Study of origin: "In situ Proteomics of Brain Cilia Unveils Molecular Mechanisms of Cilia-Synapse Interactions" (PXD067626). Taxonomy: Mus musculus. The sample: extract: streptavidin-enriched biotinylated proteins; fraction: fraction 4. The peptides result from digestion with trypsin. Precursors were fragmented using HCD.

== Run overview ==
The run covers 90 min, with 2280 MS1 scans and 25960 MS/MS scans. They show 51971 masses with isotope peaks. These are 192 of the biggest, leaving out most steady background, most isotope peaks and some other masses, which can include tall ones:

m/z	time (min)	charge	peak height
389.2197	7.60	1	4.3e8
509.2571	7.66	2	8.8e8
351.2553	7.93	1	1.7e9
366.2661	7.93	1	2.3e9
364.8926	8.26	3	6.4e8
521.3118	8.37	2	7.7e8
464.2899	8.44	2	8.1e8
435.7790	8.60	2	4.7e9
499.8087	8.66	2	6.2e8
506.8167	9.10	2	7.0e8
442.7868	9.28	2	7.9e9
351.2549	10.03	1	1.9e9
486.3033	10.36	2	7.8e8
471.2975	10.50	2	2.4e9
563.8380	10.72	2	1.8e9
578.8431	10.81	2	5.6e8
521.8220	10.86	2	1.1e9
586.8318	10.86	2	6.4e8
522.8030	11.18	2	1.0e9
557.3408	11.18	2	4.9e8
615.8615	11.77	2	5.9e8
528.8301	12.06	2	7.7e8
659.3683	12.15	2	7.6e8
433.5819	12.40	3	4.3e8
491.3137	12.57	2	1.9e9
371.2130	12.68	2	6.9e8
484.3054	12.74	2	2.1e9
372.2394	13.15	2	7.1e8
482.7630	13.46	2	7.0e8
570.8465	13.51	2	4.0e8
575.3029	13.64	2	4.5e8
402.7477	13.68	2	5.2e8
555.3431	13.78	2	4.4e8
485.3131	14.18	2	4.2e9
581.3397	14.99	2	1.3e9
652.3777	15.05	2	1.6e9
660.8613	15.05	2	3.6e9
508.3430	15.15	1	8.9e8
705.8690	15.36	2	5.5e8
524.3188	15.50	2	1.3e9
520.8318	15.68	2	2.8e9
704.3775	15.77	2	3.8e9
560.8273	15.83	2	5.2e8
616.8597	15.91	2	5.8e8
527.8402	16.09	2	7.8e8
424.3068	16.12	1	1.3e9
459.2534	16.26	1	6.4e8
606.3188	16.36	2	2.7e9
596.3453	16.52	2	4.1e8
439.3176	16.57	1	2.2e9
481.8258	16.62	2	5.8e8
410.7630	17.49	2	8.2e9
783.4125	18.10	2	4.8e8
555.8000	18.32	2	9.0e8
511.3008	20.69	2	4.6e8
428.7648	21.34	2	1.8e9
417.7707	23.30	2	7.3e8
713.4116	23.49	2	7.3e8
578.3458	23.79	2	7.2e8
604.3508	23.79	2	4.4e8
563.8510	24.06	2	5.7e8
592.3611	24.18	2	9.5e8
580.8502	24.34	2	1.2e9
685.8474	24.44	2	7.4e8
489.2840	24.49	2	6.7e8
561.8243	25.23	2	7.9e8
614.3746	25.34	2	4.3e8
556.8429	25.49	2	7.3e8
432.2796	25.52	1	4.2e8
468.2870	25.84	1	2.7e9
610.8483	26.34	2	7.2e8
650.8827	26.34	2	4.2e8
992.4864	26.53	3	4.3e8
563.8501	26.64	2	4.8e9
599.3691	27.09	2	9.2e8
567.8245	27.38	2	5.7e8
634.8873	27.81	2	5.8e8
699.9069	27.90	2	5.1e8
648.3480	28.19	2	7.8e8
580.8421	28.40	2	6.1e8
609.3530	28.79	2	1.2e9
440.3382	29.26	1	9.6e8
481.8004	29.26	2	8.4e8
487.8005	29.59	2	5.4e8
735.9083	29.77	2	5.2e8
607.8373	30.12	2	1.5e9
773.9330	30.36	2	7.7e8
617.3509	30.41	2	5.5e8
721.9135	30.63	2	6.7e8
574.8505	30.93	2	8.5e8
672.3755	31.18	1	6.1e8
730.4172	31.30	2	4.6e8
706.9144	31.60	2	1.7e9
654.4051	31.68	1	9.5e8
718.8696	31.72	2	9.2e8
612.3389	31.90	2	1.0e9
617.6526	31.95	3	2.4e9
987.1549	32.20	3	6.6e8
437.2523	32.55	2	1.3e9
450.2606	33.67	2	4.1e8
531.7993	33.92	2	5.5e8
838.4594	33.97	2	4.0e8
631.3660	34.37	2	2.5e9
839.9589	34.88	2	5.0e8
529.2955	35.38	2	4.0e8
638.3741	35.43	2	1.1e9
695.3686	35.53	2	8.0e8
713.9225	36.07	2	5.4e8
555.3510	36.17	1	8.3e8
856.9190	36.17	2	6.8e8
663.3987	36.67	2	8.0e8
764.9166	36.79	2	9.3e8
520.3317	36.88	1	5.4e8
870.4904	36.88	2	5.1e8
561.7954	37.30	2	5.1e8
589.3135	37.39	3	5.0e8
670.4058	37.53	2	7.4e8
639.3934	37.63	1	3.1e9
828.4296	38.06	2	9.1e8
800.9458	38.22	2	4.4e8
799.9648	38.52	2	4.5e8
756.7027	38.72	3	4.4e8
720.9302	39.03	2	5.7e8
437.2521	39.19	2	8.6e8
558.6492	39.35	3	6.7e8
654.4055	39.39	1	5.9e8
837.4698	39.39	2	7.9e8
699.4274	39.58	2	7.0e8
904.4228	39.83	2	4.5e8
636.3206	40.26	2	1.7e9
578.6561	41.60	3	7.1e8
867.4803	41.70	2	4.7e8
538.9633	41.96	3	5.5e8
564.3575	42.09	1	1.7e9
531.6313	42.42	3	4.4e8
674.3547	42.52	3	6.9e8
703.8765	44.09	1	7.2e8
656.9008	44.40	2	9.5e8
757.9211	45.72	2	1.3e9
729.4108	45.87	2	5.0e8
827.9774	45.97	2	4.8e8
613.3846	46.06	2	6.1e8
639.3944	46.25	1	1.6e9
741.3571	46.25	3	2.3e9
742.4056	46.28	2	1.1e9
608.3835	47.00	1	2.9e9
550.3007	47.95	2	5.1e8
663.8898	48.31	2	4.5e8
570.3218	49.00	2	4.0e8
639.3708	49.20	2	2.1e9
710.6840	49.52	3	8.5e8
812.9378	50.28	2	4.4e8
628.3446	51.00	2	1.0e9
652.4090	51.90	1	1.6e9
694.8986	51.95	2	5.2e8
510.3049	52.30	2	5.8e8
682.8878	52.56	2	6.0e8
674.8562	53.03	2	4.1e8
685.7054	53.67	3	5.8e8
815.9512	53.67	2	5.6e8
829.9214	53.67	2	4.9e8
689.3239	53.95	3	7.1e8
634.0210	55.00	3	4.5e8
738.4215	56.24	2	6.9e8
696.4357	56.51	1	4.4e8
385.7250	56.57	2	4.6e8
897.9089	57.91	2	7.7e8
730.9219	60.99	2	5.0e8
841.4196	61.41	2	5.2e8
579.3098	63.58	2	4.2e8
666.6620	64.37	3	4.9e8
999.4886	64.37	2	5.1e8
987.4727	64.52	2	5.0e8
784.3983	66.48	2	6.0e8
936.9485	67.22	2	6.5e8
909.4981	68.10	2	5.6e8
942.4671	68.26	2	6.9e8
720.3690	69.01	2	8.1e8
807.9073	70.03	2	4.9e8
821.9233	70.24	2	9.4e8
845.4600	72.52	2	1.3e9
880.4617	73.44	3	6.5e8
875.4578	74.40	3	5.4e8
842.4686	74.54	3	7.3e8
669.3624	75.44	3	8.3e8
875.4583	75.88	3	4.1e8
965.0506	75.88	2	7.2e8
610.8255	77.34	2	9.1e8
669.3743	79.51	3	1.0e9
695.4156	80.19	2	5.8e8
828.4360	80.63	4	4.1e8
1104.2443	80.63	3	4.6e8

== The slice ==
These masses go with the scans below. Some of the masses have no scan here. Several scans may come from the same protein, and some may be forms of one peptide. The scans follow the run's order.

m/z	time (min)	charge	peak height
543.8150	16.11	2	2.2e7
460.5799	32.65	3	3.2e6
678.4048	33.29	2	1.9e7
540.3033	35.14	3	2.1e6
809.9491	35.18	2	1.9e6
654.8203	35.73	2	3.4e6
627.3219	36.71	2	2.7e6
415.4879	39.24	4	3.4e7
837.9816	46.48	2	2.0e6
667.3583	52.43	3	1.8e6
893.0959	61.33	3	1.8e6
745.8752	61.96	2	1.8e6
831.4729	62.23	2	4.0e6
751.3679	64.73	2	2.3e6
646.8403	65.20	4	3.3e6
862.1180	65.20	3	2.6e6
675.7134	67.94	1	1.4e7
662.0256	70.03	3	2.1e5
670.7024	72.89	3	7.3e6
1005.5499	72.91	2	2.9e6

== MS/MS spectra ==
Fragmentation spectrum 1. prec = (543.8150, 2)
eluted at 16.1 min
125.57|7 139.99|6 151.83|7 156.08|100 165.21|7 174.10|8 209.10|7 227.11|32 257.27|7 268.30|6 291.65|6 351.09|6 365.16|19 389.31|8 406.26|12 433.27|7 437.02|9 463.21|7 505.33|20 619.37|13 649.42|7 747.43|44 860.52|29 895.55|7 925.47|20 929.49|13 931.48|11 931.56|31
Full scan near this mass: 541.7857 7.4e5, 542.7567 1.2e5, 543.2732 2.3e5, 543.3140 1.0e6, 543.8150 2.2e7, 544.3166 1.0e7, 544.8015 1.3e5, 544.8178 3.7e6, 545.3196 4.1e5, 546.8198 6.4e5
Suggested sequence: [+304.2071]-TVNQLAH (0.99)
Source protein: Mitofusin-2 (Mfn2, Q80U63) (or a close relative)
Explained peaks: 156.08 y1; 209.10 y2-18; 227.11 y2; 291.65 y5^2; 406.26 b1; 505.33 b2; 619.37 b3; 747.43 b4; 860.52 b5; 931.56 b6

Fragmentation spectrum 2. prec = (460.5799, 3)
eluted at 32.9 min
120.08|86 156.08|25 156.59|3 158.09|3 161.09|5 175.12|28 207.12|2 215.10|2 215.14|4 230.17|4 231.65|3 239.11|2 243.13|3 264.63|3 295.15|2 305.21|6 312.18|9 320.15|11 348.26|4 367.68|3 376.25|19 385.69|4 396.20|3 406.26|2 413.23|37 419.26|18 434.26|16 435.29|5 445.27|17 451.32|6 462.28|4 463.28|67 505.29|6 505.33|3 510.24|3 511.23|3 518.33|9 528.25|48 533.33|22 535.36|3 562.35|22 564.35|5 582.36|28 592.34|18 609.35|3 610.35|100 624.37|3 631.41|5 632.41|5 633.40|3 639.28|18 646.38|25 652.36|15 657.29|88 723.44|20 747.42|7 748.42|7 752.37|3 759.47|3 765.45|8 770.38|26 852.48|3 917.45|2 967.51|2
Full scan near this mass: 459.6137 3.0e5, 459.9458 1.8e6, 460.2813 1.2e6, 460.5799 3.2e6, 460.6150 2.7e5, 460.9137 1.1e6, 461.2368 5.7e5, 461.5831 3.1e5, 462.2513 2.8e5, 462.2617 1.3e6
Suggested sequence: [+304.2071]-ASFLEDTHR (0.99)
Source protein: Mitofusin-2 (Mfn2, Q80U63)
Explained peaks: 120.08 imm. F; 156.59 y2^2; 158.09 y1-17; 175.12 y1; 207.12 y3^2; 215.14 int LE-28; 239.11 int TH; 243.13 int LE; 264.63 y4^2; 295.15 y2-17; 305.21 intact tag; 312.18 y2; 320.15 y5-18^2; 348.26 a1; 376.25 b1; 385.69 y6^2; 396.20 y3-17; 413.23 y3; 435.29 a2; 445.27 b2-18; 463.28 b2; 510.24 y4-18; 511.23 y4-17; 528.25 y4; 582.36 a3; 592.34 b3-18; 610.35 b3; 639.28 y5-18; 657.29 y5; 723.44 b4; 752.37 y6-18; 770.38 y6; 852.48 b5; 917.45 y7; 967.51 b6

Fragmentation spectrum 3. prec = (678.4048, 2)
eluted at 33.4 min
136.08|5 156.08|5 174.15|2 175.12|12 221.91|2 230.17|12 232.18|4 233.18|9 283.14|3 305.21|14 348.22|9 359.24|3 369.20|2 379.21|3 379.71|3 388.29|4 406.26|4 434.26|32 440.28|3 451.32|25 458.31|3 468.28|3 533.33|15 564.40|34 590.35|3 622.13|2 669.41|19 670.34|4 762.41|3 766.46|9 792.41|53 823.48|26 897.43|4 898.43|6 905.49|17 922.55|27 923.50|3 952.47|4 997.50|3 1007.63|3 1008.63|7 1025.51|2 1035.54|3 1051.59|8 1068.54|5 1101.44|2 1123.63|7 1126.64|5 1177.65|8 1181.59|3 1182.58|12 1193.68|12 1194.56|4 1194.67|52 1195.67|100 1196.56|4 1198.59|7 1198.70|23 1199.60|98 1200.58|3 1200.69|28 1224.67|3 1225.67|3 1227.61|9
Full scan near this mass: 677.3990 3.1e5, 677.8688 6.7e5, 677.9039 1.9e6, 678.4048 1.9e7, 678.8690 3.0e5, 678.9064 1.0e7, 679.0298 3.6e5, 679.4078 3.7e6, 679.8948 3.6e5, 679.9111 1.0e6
Suggested sequence: [+304.2071]-EVGSDLK[+304.2071] (0.90)
Source protein: RAD50-interacting protein 1 (Rint1, Q8BZ36)
Explained peaks: 305.21 intact tag; 406.26 a1; 434.26 b1; 451.32 y1; 533.33 b2; 564.40 y2; 590.35 b3; 766.46 y4; 792.41 b5; 823.48 y5; 905.49 b6; 922.55 y6

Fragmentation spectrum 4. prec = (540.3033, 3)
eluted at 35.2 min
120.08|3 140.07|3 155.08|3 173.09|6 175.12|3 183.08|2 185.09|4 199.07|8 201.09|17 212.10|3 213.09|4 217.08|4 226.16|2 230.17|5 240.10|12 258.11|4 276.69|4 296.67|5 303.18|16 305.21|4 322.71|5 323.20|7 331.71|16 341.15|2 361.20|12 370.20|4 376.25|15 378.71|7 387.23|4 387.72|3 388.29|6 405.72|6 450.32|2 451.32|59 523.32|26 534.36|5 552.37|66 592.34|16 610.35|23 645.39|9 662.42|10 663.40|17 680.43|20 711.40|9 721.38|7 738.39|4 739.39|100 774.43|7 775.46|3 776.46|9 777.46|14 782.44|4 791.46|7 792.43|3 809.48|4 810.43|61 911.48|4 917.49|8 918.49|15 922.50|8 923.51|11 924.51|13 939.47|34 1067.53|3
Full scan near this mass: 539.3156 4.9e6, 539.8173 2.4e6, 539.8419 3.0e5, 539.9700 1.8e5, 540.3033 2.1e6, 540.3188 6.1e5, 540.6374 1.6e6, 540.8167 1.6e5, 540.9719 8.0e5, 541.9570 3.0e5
Suggested sequence: [+304.2071]-AFSEAEQTK[+304.2071] (0.99)
Source protein: eIF5-mimic protein 1 (Bzw2, Q91VK1)
Explained peaks: 120.08 imm. F; 173.09 int EA-28; 183.08 int EA-18; 199.07 int SE-18; 201.09 int EA; 217.08 int SE; 226.16 y1^2; 240.10 int EQ-18; 258.11 int EQ; 276.69 y2^2; 305.21 intact tag; 331.71 y3-18^2; 376.25 b1; 451.32 y1; 523.32 b2; 534.36 y2-18; 552.37 y2; 592.34 b3-18; 610.35 b3; 662.42 y3-18; 663.40 y3-17; 680.43 y3; 711.40 a4; 721.38 b4-18; 739.39 b4; 782.44 a5; 791.46 y4-18; 810.43 b5; 911.48 a6; 939.47 b6; 1067.53 b7

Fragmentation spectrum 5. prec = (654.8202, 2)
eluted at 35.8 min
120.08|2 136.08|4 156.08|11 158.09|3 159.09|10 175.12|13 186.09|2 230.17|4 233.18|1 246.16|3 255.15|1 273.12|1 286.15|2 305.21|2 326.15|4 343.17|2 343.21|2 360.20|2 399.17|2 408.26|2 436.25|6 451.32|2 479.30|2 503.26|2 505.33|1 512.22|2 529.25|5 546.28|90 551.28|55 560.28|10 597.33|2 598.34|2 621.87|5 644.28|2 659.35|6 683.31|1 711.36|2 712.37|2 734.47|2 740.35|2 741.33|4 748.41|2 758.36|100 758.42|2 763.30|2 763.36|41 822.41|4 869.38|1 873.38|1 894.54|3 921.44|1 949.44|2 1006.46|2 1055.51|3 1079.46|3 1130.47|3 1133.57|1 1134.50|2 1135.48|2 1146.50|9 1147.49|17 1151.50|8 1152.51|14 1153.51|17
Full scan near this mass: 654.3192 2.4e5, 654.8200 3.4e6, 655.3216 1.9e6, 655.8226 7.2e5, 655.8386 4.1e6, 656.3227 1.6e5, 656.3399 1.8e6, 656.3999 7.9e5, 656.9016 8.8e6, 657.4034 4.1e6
Suggested sequence: [+304.2071]-MDPDWGQR (0.99)
Source protein: Phospholipid transfer protein C2CD2L (C2cd2l, Q80X80)
Explained peaks: 158.09 y1-17; 159.09 imm. W; 175.12 y1; 186.09 int GQ; 286.15 y2-17; 305.21 intact tag; 343.17 y3-17; 360.20 y3; 399.17 int PDW; 408.26 a1; 436.25 b1; 529.25 y4-17; 546.28 y4; 551.28 b2; 644.28 y5-17; 740.35 y6-18; 741.33 y6-17; 758.36 y6; 763.36 b4; 873.38 y7; 921.44 a5; 949.44 b5; 1006.46 b6

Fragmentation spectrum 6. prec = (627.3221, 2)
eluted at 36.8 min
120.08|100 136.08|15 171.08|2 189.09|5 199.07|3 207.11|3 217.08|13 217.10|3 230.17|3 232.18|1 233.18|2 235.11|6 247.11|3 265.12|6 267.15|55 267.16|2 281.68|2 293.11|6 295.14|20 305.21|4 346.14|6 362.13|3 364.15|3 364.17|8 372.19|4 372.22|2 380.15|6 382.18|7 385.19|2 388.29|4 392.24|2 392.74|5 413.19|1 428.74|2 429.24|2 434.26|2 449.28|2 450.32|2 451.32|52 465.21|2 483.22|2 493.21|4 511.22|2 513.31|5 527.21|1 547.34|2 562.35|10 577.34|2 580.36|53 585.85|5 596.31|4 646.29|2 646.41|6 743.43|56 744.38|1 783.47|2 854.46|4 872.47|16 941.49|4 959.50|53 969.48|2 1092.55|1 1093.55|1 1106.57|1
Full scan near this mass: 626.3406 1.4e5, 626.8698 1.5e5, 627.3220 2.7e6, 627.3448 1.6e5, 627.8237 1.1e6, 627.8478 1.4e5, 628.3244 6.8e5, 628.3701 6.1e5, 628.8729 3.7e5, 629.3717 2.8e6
Suggested sequence: FFSEYEK[+304.2071] (0.99)
Source protein: Calcium-binding protein 39 (Cab39, Q06138)
Explained peaks: 120.08 imm. F; 136.08 imm. Y; 189.09 int SE-28; 199.07 int SE-18; 207.11 int FS-28; 217.08 int SE; 217.10 int FS-18; 235.11 int FS; 265.12 int EY-28; 267.15 a2; 293.11 int EY; 295.14 b2; 305.21 intact tag; 346.14 int FSE-18; 362.13 int SEY-18; 364.15 int FSE; 364.17 b3-18; 380.15 int SEY; 382.18 b3; 451.32 y1; 483.22 a4; 493.21 b4-18; 511.22 b4; 527.21 int FSEY; 562.35 y2-18; 580.36 y2; 743.43 y3; 854.46 y4-18; 872.47 y4; 941.49 y5-18; 959.50 y5; 1106.57 y6

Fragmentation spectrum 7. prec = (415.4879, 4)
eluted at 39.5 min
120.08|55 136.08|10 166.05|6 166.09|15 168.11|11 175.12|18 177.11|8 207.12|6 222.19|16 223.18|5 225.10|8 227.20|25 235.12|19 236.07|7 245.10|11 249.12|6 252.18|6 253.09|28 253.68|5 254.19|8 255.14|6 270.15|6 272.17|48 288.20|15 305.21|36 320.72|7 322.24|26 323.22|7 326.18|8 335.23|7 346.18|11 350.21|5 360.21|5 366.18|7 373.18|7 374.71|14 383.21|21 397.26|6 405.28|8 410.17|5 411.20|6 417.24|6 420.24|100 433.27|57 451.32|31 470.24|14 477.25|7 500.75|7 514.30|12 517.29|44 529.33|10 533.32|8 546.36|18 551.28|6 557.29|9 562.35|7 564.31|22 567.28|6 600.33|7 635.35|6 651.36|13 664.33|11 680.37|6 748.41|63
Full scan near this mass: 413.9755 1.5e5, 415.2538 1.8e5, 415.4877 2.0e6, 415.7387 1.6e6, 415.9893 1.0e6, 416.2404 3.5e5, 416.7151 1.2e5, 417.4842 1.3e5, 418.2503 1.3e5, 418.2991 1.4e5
Suggested sequence: [+304.2071]-QLIDHPHLEPR (0.99)
Source protein: Serine/threonine-protein phosphatase 2A activator (Ptpa, P58389)
Explained peaks: 175.12 y1; 207.12 int HP-28; 225.10 int DH-28; 235.12 int HP; 253.09 int DH; 255.14 y2-17; 272.17 y2; 305.21 intact tag; 326.18 y5^2; 366.18 int IDH; 374.71 y6^2; 405.28 a1; 420.24 b8^3; 433.27 b1; 477.25 int PHLE; 500.75 y8^2; 514.30 y4; 529.33 b2-17; 546.36 b2; 557.29 y9^2; 564.31 b7-18^2; 651.36 y5; 748.41 y6

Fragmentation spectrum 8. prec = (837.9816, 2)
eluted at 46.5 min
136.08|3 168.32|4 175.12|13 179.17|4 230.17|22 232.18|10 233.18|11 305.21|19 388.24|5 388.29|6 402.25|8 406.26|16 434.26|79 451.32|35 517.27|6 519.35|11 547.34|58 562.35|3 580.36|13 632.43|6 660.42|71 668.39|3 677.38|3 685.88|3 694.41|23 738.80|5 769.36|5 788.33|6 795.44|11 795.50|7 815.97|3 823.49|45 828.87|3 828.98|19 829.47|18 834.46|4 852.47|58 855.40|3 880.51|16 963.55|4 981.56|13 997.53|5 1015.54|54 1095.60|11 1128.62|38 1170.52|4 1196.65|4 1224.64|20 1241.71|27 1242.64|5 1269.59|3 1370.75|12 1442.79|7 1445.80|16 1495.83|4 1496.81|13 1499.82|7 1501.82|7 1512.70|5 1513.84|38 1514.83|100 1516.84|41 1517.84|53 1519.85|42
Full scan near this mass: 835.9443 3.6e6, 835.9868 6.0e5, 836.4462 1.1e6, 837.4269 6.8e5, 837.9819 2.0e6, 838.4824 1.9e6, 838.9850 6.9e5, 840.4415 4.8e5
Suggested sequence: [+304.2071]-EILYGTNEK[+304.2071] (0.99)
Source protein: Calcium-binding protein 39 (Cab39, Q06138)
Explained peaks: 136.08 imm. Y; 305.21 intact tag; 406.26 a1; 434.26 b1; 451.32 y1; 519.35 a2; 547.34 b2; 562.35 y2-18; 580.36 y2; 632.43 a3; 660.42 b3; 677.38 y3-17; 694.41 y3; 795.50 a4; 823.49 b4; 828.98 prec-18^2; 829.47 prec-17^2; 834.46 y5-18; 852.47 y5; 880.51 b5; 963.55 b6-18; 981.56 b6; 997.53 y6-18; 1015.54 y6; 1095.60 b7; 1128.62 y7; 1196.65 a8; 1224.64 b8; 1241.71 y8

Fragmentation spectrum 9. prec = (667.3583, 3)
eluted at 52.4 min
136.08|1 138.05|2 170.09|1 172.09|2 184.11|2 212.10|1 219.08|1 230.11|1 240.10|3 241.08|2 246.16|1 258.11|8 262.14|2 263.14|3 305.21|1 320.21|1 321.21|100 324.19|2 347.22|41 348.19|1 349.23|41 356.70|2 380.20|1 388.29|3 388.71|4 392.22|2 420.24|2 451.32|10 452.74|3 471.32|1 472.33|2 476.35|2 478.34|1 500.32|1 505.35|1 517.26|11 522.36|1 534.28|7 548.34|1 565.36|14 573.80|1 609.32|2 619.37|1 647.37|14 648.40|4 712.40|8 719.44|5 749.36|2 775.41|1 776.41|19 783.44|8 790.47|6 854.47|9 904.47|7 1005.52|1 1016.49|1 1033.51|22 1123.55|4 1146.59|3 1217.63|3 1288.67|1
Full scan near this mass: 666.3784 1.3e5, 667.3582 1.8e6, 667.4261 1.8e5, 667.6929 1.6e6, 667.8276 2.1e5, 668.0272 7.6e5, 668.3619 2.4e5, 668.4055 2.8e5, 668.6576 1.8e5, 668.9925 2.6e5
Suggested sequence: [+304.2071]-DNLEQEIAAM[+15.9949]NK[+304.2071] (0.99)
Source protein: Mitofusin-2 (Mfn2, Q80U63)
Explained peaks: 305.21 intact tag; 348.19 y3-17^2; 356.70 y3^2; 392.22 y4^2; 420.24 b1; 451.32 y1; 517.26 b2-17; 534.28 b2; 548.34 y2-17; 565.36 y2; 619.37 a3; 647.37 b3; 648.40 y3-64; 712.40 y3; 719.44 y4-64; 776.41 b4; 783.44 y4; 790.47 y5-64; 854.47 y5; 904.47 b5; 1005.52 a6; 1016.49 b6-17; 1033.51 b6; 1146.59 b7; 1217.63 b8; 1288.67 b9

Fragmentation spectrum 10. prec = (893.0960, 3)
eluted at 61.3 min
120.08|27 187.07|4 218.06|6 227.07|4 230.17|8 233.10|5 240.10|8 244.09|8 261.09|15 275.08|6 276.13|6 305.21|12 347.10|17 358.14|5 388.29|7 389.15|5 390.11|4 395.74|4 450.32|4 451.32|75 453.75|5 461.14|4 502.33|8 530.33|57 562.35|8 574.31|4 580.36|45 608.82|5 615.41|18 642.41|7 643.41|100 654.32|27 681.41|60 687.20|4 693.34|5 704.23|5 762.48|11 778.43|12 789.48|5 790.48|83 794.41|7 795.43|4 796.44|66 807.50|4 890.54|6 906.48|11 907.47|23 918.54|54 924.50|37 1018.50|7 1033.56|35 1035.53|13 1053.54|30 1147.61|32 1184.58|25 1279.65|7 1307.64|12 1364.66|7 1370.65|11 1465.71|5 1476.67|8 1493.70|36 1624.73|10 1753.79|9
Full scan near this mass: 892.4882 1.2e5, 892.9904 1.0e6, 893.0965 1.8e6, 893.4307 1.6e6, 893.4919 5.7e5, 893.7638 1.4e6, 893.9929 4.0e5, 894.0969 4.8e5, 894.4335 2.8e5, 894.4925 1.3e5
Suggested sequence: [+304.2071]-PQLFQDNC[+57.0215]GEMEQDTEK[+304.2071] (0.99)
Source protein: Endonuclease domain-containing 1 protein (Endod1, Q8C522)
Explained peaks: 120.08 imm. F; 187.07 int GE; 218.06 int C[+57.0215]G; 233.10 int EM-28; 244.09 int QD; 261.09 int EM; 275.08 int NC[+57.0215]; 276.13 int FQ; 305.21 intact tag; 347.10 int C[+57.0215]GE; 358.14 int QDN; 389.15 int MEQ; 390.11 int DNC[+57.0215]; 451.32 y1; 453.75 y5-18^2; 461.14 int NC[+57.0215]GE; 502.33 a2; 530.33 b2; 562.35 y2-18; 580.36 y2; 615.41 a3; 643.41 b3; 681.41 y3; 762.48 a4; 778.43 y4-18; 790.48 b4; 796.44 y4; 890.54 a5; 906.48 y5-18; 907.47 y5-17; 918.54 b5; 924.50 y5; 1033.56 b6; 1035.53 y6-18; 1053.54 y6; 1147.61 b7; 1184.58 y7; 1279.65 a8; 1307.64 b8; 1364.66 b9; 1370.65 y9; 1465.71 a10; 1476.67 b10-17; 1493.70 b10; 1624.73 b11; 1753.79 b12

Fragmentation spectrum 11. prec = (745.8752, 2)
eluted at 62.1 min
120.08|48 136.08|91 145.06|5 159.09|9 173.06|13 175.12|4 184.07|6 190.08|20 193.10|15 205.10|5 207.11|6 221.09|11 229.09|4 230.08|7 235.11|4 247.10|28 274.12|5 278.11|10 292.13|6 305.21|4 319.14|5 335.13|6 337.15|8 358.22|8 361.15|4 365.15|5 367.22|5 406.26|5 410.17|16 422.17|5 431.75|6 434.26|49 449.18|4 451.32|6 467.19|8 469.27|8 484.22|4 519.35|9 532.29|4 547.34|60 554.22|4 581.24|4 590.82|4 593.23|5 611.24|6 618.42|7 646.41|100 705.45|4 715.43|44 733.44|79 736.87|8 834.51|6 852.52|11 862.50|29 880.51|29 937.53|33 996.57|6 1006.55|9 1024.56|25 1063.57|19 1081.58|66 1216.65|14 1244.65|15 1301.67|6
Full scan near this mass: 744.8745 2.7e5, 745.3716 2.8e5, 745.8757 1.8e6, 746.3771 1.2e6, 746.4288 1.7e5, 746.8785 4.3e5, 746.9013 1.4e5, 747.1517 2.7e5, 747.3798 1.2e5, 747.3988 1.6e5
Suggested sequence: [+304.2071]-EIVSFGSGYGGN (0.99)
Source protein: Phosphoenolpyruvate carboxykinase [GTP], mitochondrial (Pck2, Q8BH04)
Explained peaks: 120.08 imm. F; 136.08 imm. Y; 145.06 int GS; 173.06 y2-17; 190.08 y2; 193.10 int GY-28; 205.10 int FG; 207.11 int SF-28; 221.09 int GY; 229.09 y3-18; 230.08 y3-17; 235.11 int SF; 247.10 y3; 274.12 int SFG-18; 278.11 int GYG; 292.13 int SFG; 305.21 intact tag; 335.13 int GYGG; 365.15 int GSGY; 406.26 a1; 410.17 y4; 434.26 b1; 467.19 y5; 519.35 a2; 547.34 b2; 554.22 y6; 593.23 y7-18; 611.24 y7; 618.42 a3; 646.41 b3; 705.45 a4; 715.43 b4-18; 733.44 b4; 736.87 prec-18^2; 852.52 a5; 862.50 b5-18; 880.51 b5; 937.53 b6; 996.57 a7; 1006.55 b7-18; 1024.56 b7; 1063.57 b8-18; 1081.58 b8; 1216.65 a9; 1244.65 b9; 1301.67 b10

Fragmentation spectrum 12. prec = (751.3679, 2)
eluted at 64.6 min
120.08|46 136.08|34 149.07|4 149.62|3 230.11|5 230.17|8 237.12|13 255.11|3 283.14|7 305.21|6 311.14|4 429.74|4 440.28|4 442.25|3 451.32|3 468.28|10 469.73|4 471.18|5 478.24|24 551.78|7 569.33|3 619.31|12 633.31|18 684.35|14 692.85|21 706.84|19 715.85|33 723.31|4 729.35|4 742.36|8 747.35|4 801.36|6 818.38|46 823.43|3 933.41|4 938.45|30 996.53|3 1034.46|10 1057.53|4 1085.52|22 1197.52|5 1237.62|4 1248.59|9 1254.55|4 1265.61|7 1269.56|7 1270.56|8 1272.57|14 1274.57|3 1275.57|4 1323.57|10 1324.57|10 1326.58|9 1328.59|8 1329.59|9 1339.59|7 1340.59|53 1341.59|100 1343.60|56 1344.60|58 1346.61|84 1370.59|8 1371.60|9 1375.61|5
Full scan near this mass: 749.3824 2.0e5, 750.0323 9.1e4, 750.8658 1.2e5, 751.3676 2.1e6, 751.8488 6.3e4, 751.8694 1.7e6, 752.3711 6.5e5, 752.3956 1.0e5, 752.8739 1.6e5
Suggested sequence: [+304.2071]-YTDRDFYFA (0.99)
Source protein: Predicted gene, 55359 (Gm55359, A0A2I3BQS8)
Explained peaks: 120.08 imm. F; 136.08 imm. Y; 237.12 y2; 305.21 intact tag; 440.28 a1; 468.28 b1; 469.73 b5-17^2; 478.24 b5^2; 551.78 b6^2; 569.33 b2; 633.31 b7^2; 684.35 b3; 706.84 b8^2; 742.36 prec-18^2; 801.36 y6-17; 818.38 y6; 823.43 b4-17; 933.41 y7; 938.45 b5-17; 1034.46 y8; 1085.52 b6-17; 1237.62 a7; 1248.59 b7-17; 1265.61 b7

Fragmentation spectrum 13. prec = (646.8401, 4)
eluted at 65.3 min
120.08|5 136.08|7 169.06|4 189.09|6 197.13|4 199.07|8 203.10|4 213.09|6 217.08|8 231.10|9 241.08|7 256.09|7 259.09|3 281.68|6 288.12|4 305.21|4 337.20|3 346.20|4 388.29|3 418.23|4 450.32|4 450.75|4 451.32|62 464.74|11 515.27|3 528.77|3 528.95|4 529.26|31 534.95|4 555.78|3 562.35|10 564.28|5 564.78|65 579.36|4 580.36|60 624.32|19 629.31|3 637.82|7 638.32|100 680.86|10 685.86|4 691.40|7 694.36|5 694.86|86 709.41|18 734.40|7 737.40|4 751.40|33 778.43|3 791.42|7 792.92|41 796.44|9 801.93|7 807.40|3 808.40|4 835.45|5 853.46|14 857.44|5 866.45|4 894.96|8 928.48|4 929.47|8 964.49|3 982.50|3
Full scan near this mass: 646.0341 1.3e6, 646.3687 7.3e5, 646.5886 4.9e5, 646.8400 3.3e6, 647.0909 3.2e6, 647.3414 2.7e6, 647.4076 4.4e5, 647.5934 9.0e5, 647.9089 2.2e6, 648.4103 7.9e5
Suggested sequence: [+304.2071]-VGGTDGHEAFLLTEGSEEK[+304.2071] (0.99)
Source protein: Mitofusin-2 (Mfn2, Q80U63)
Explained peaks: 120.08 imm. F; 189.09 int TD-28; 199.07 int TD-18; 203.10 int TE-28; 213.09 int TE-18; 217.08 int TD; 231.10 int TE; 241.08 int EE-18; 259.09 int EE; 281.68 y2-18^2; 288.12 int TEG; 305.21 intact tag; 346.20 y3-18^2; 418.23 y5-18^2; 451.32 y1; 464.74 b7^2; 529.26 b8^2; 555.78 b9-18^2; 562.35 y2-18; 564.78 b9^2; 580.36 y2; 629.31 b10-18^2; 638.32 b10^2; 685.86 b11-18^2; 691.40 y3-18; 694.86 b11^2; 709.41 y3; 734.40 b5; 751.40 b12^2; 778.43 y4-18; 791.42 b6; 792.92 b13-18^2; 796.44 y4; 801.93 b13^2; 835.45 y5-18; 853.46 y5; 857.44 b14-18^2; 866.45 b14^2; 894.96 b15^2; 928.48 b7; 929.47 b16-18^2; 964.49 y6-18; 982.50 y6

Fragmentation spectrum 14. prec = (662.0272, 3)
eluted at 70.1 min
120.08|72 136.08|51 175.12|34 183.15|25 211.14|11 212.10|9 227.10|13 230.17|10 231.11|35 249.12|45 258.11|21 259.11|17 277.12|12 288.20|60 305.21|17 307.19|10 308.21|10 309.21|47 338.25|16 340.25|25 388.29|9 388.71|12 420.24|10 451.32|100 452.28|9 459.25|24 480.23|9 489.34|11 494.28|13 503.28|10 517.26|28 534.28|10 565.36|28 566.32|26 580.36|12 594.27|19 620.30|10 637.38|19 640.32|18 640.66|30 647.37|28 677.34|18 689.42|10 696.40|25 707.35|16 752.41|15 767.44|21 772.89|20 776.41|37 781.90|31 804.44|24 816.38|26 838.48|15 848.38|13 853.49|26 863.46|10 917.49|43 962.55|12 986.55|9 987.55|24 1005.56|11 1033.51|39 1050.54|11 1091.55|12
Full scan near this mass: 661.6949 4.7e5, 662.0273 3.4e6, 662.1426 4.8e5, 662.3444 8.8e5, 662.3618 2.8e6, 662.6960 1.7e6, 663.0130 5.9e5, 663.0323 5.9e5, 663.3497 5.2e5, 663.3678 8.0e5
Compared with scan 9, this peptide measures about 15.99 Da lighter. The peaks in common include that scan's b1, b2, b3, b4, b6, y1 and y2. Shifted by that mass: that scan's y3 to 696.40, y4 to 767.44, y5 to 838.48.
Suggested sequence: [+304.2071]-DNLEQEIAAMNK[+304.2071] (0.99)
Source protein: Mitofusin-2 (Mfn2, Q80U63)
Explained peaks: 305.21 intact tag; 420.24 b1; 451.32 y1; 517.26 b2-17; 534.28 b2; 565.36 y2; 647.37 b3; 696.40 y3; 767.44 y4; 776.41 b4; 838.48 y5; 1033.51 b6

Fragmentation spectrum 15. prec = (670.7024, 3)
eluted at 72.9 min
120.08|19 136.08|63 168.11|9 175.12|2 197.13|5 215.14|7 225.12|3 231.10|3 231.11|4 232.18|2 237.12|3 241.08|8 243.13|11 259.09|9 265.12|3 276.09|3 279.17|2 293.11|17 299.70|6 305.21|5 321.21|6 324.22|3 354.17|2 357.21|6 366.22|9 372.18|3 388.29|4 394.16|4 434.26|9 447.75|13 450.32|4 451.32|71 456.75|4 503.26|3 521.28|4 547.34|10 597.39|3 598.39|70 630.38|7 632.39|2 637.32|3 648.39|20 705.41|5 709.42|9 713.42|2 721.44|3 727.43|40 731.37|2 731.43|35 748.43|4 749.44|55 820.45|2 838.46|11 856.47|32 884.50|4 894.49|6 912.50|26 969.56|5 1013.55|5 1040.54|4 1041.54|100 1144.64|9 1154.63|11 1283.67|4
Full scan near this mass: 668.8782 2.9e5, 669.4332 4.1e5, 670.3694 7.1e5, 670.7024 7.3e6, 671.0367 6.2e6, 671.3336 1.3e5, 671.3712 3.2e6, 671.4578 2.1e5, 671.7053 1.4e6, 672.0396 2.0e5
Suggested sequence: [+304.2071]-ELTTYEIEEFK[+304.2071] (0.99)
Source protein: Opioid growth factor receptor-like protein 1 (Ogfrl1, Q8VE52)
Explained peaks: 120.08 imm. F; 136.08 imm. Y; 197.13 int LT-18; 215.14 int LT; 225.12 int EI-18; 231.10 int EE-28; 237.12 int TY-28; 241.08 int EE-18; 243.13 int EI; 259.09 int EE; 265.12 int TY; 293.11 int YE; 299.70 y2^2; 305.21 intact tag; 354.17 int EIE-18; 372.18 int EIE; 394.16 int TYE; 434.26 b1; 451.32 y1; 547.34 b2; 598.39 y2; 630.38 b3-18; 648.39 b3; 709.42 y3-18; 721.44 a4; 727.43 y3; 731.43 b4-18; 749.44 b4; 838.46 y4-18; 856.47 y4; 884.50 a5; 894.49 b5-18; 912.50 b5; 969.56 y5; 1013.55 a6; 1041.54 b6; 1154.63 b7; 1283.67 b8

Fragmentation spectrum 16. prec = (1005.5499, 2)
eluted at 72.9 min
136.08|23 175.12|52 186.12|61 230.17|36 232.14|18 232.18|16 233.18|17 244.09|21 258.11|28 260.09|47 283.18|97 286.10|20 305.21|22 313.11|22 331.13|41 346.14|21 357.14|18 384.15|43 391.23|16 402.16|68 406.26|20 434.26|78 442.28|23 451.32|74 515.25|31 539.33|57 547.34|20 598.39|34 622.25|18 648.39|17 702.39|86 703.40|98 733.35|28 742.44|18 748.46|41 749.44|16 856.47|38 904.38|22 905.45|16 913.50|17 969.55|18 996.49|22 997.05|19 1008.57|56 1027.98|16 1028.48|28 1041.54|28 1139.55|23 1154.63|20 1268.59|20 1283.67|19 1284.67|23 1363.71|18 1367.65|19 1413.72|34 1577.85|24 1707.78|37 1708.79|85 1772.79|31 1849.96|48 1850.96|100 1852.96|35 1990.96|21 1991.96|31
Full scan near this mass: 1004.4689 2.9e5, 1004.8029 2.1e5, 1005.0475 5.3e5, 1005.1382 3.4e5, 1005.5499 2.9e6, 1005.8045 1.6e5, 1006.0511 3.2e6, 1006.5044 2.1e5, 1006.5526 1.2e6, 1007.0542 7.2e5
Same neutral mass as scan 15, at another charge and at about the same time. Recurring here: scan 15's b4, b6, b7, b8, y1, y2, y4 and y5.
Suggested sequence: [+304.2071]-ELTTYEIEEFK[+304.2071] (0.99)
Source protein: Opioid growth factor receptor-like protein 1 (Ogfrl1, Q8VE52)
Explained peaks: 136.08 imm. Y; 305.21 intact tag; 406.26 a1; 434.26 b1; 451.32 y1; 547.34 b2; 598.39 y2; 648.39 b3; 749.44 b4; 856.47 y4; 969.55 y5; 1041.54 b6; 1154.63 b7; 1283.67 b8; 1284.67 b8 iso1

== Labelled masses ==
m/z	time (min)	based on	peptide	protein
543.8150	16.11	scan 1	[+304.2071]-TVNQLAH	Mfn2 (or a close relative)
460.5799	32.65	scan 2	[+304.2071]-ASFLEDTHR	Mfn2
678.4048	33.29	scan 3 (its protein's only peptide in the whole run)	[+304.2071]-EVGSDLK[+304.2071]	Rint1 (rests on one peptide)
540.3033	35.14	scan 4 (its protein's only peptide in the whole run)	[+304.2071]-AFSEAEQTK[+304.2071]	Bzw2 (rests on one peptide)
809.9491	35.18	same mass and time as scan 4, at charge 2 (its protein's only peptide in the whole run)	[+304.2071]-AFSEAEQTK[+304.2071]	Bzw2 (rests on one peptide)
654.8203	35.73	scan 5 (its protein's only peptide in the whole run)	[+304.2071]-MDPDWGQR	C2cd2l (rests on one peptide)
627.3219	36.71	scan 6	FFSEYEK[+304.2071]	Cab39
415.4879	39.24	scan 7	[+304.2071]-QLIDHPHLEPR	Ptpa
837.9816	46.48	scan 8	[+304.2071]-EILYGTNEK[+304.2071]	Cab39
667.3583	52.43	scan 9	[+304.2071]-DNLEQEIAAM[+15.9949]NK[+304.2071]	Mfn2
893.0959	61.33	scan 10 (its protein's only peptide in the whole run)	[+304.2071]-PQLFQDNC[+57.0215]GEMEQDTEK[+304.2071]	Endod1 (rests on one peptide)
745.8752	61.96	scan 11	[+304.2071]-EIVSFGSGYGGN	Pck2
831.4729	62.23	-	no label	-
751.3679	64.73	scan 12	[+304.2071]-YTDRDFYFA	Predicted gene, 55359 (A0A2I3BQS8)
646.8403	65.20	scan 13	[+304.2071]-VGGTDGHEAFLLTEGSEEK[+304.2071]	Mfn2
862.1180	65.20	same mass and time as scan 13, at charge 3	[+304.2071]-VGGTDGHEAFLLTEGSEEK[+304.2071]	Mfn2
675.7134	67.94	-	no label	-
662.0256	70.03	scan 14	[+304.2071]-DNLEQEIAAMNK[+304.2071]	Mfn2
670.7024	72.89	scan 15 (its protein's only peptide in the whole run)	[+304.2071]-ELTTYEIEEFK[+304.2071]	Ogfrl1 (rests on one peptide)
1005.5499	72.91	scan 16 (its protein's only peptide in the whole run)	[+304.2071]-ELTTYEIEEFK[+304.2071]	Ogfrl1 (rests on one peptide)

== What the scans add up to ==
- Scans 1, 2, 9, 13 and 14: 4 peptides of Mitofusin-2 (Mfn2, Q80U63). These scans cover residues 54-62, 136-154, 159-165 and 708-719 of its 757 residues. 1 of the peptides could also come from a close relative.
- Scans 6 and 8: 2 peptides of Calcium-binding protein 39 (Cab39, Q06138). These scans cover residues 52-60 and 210-216 of its 341 residues.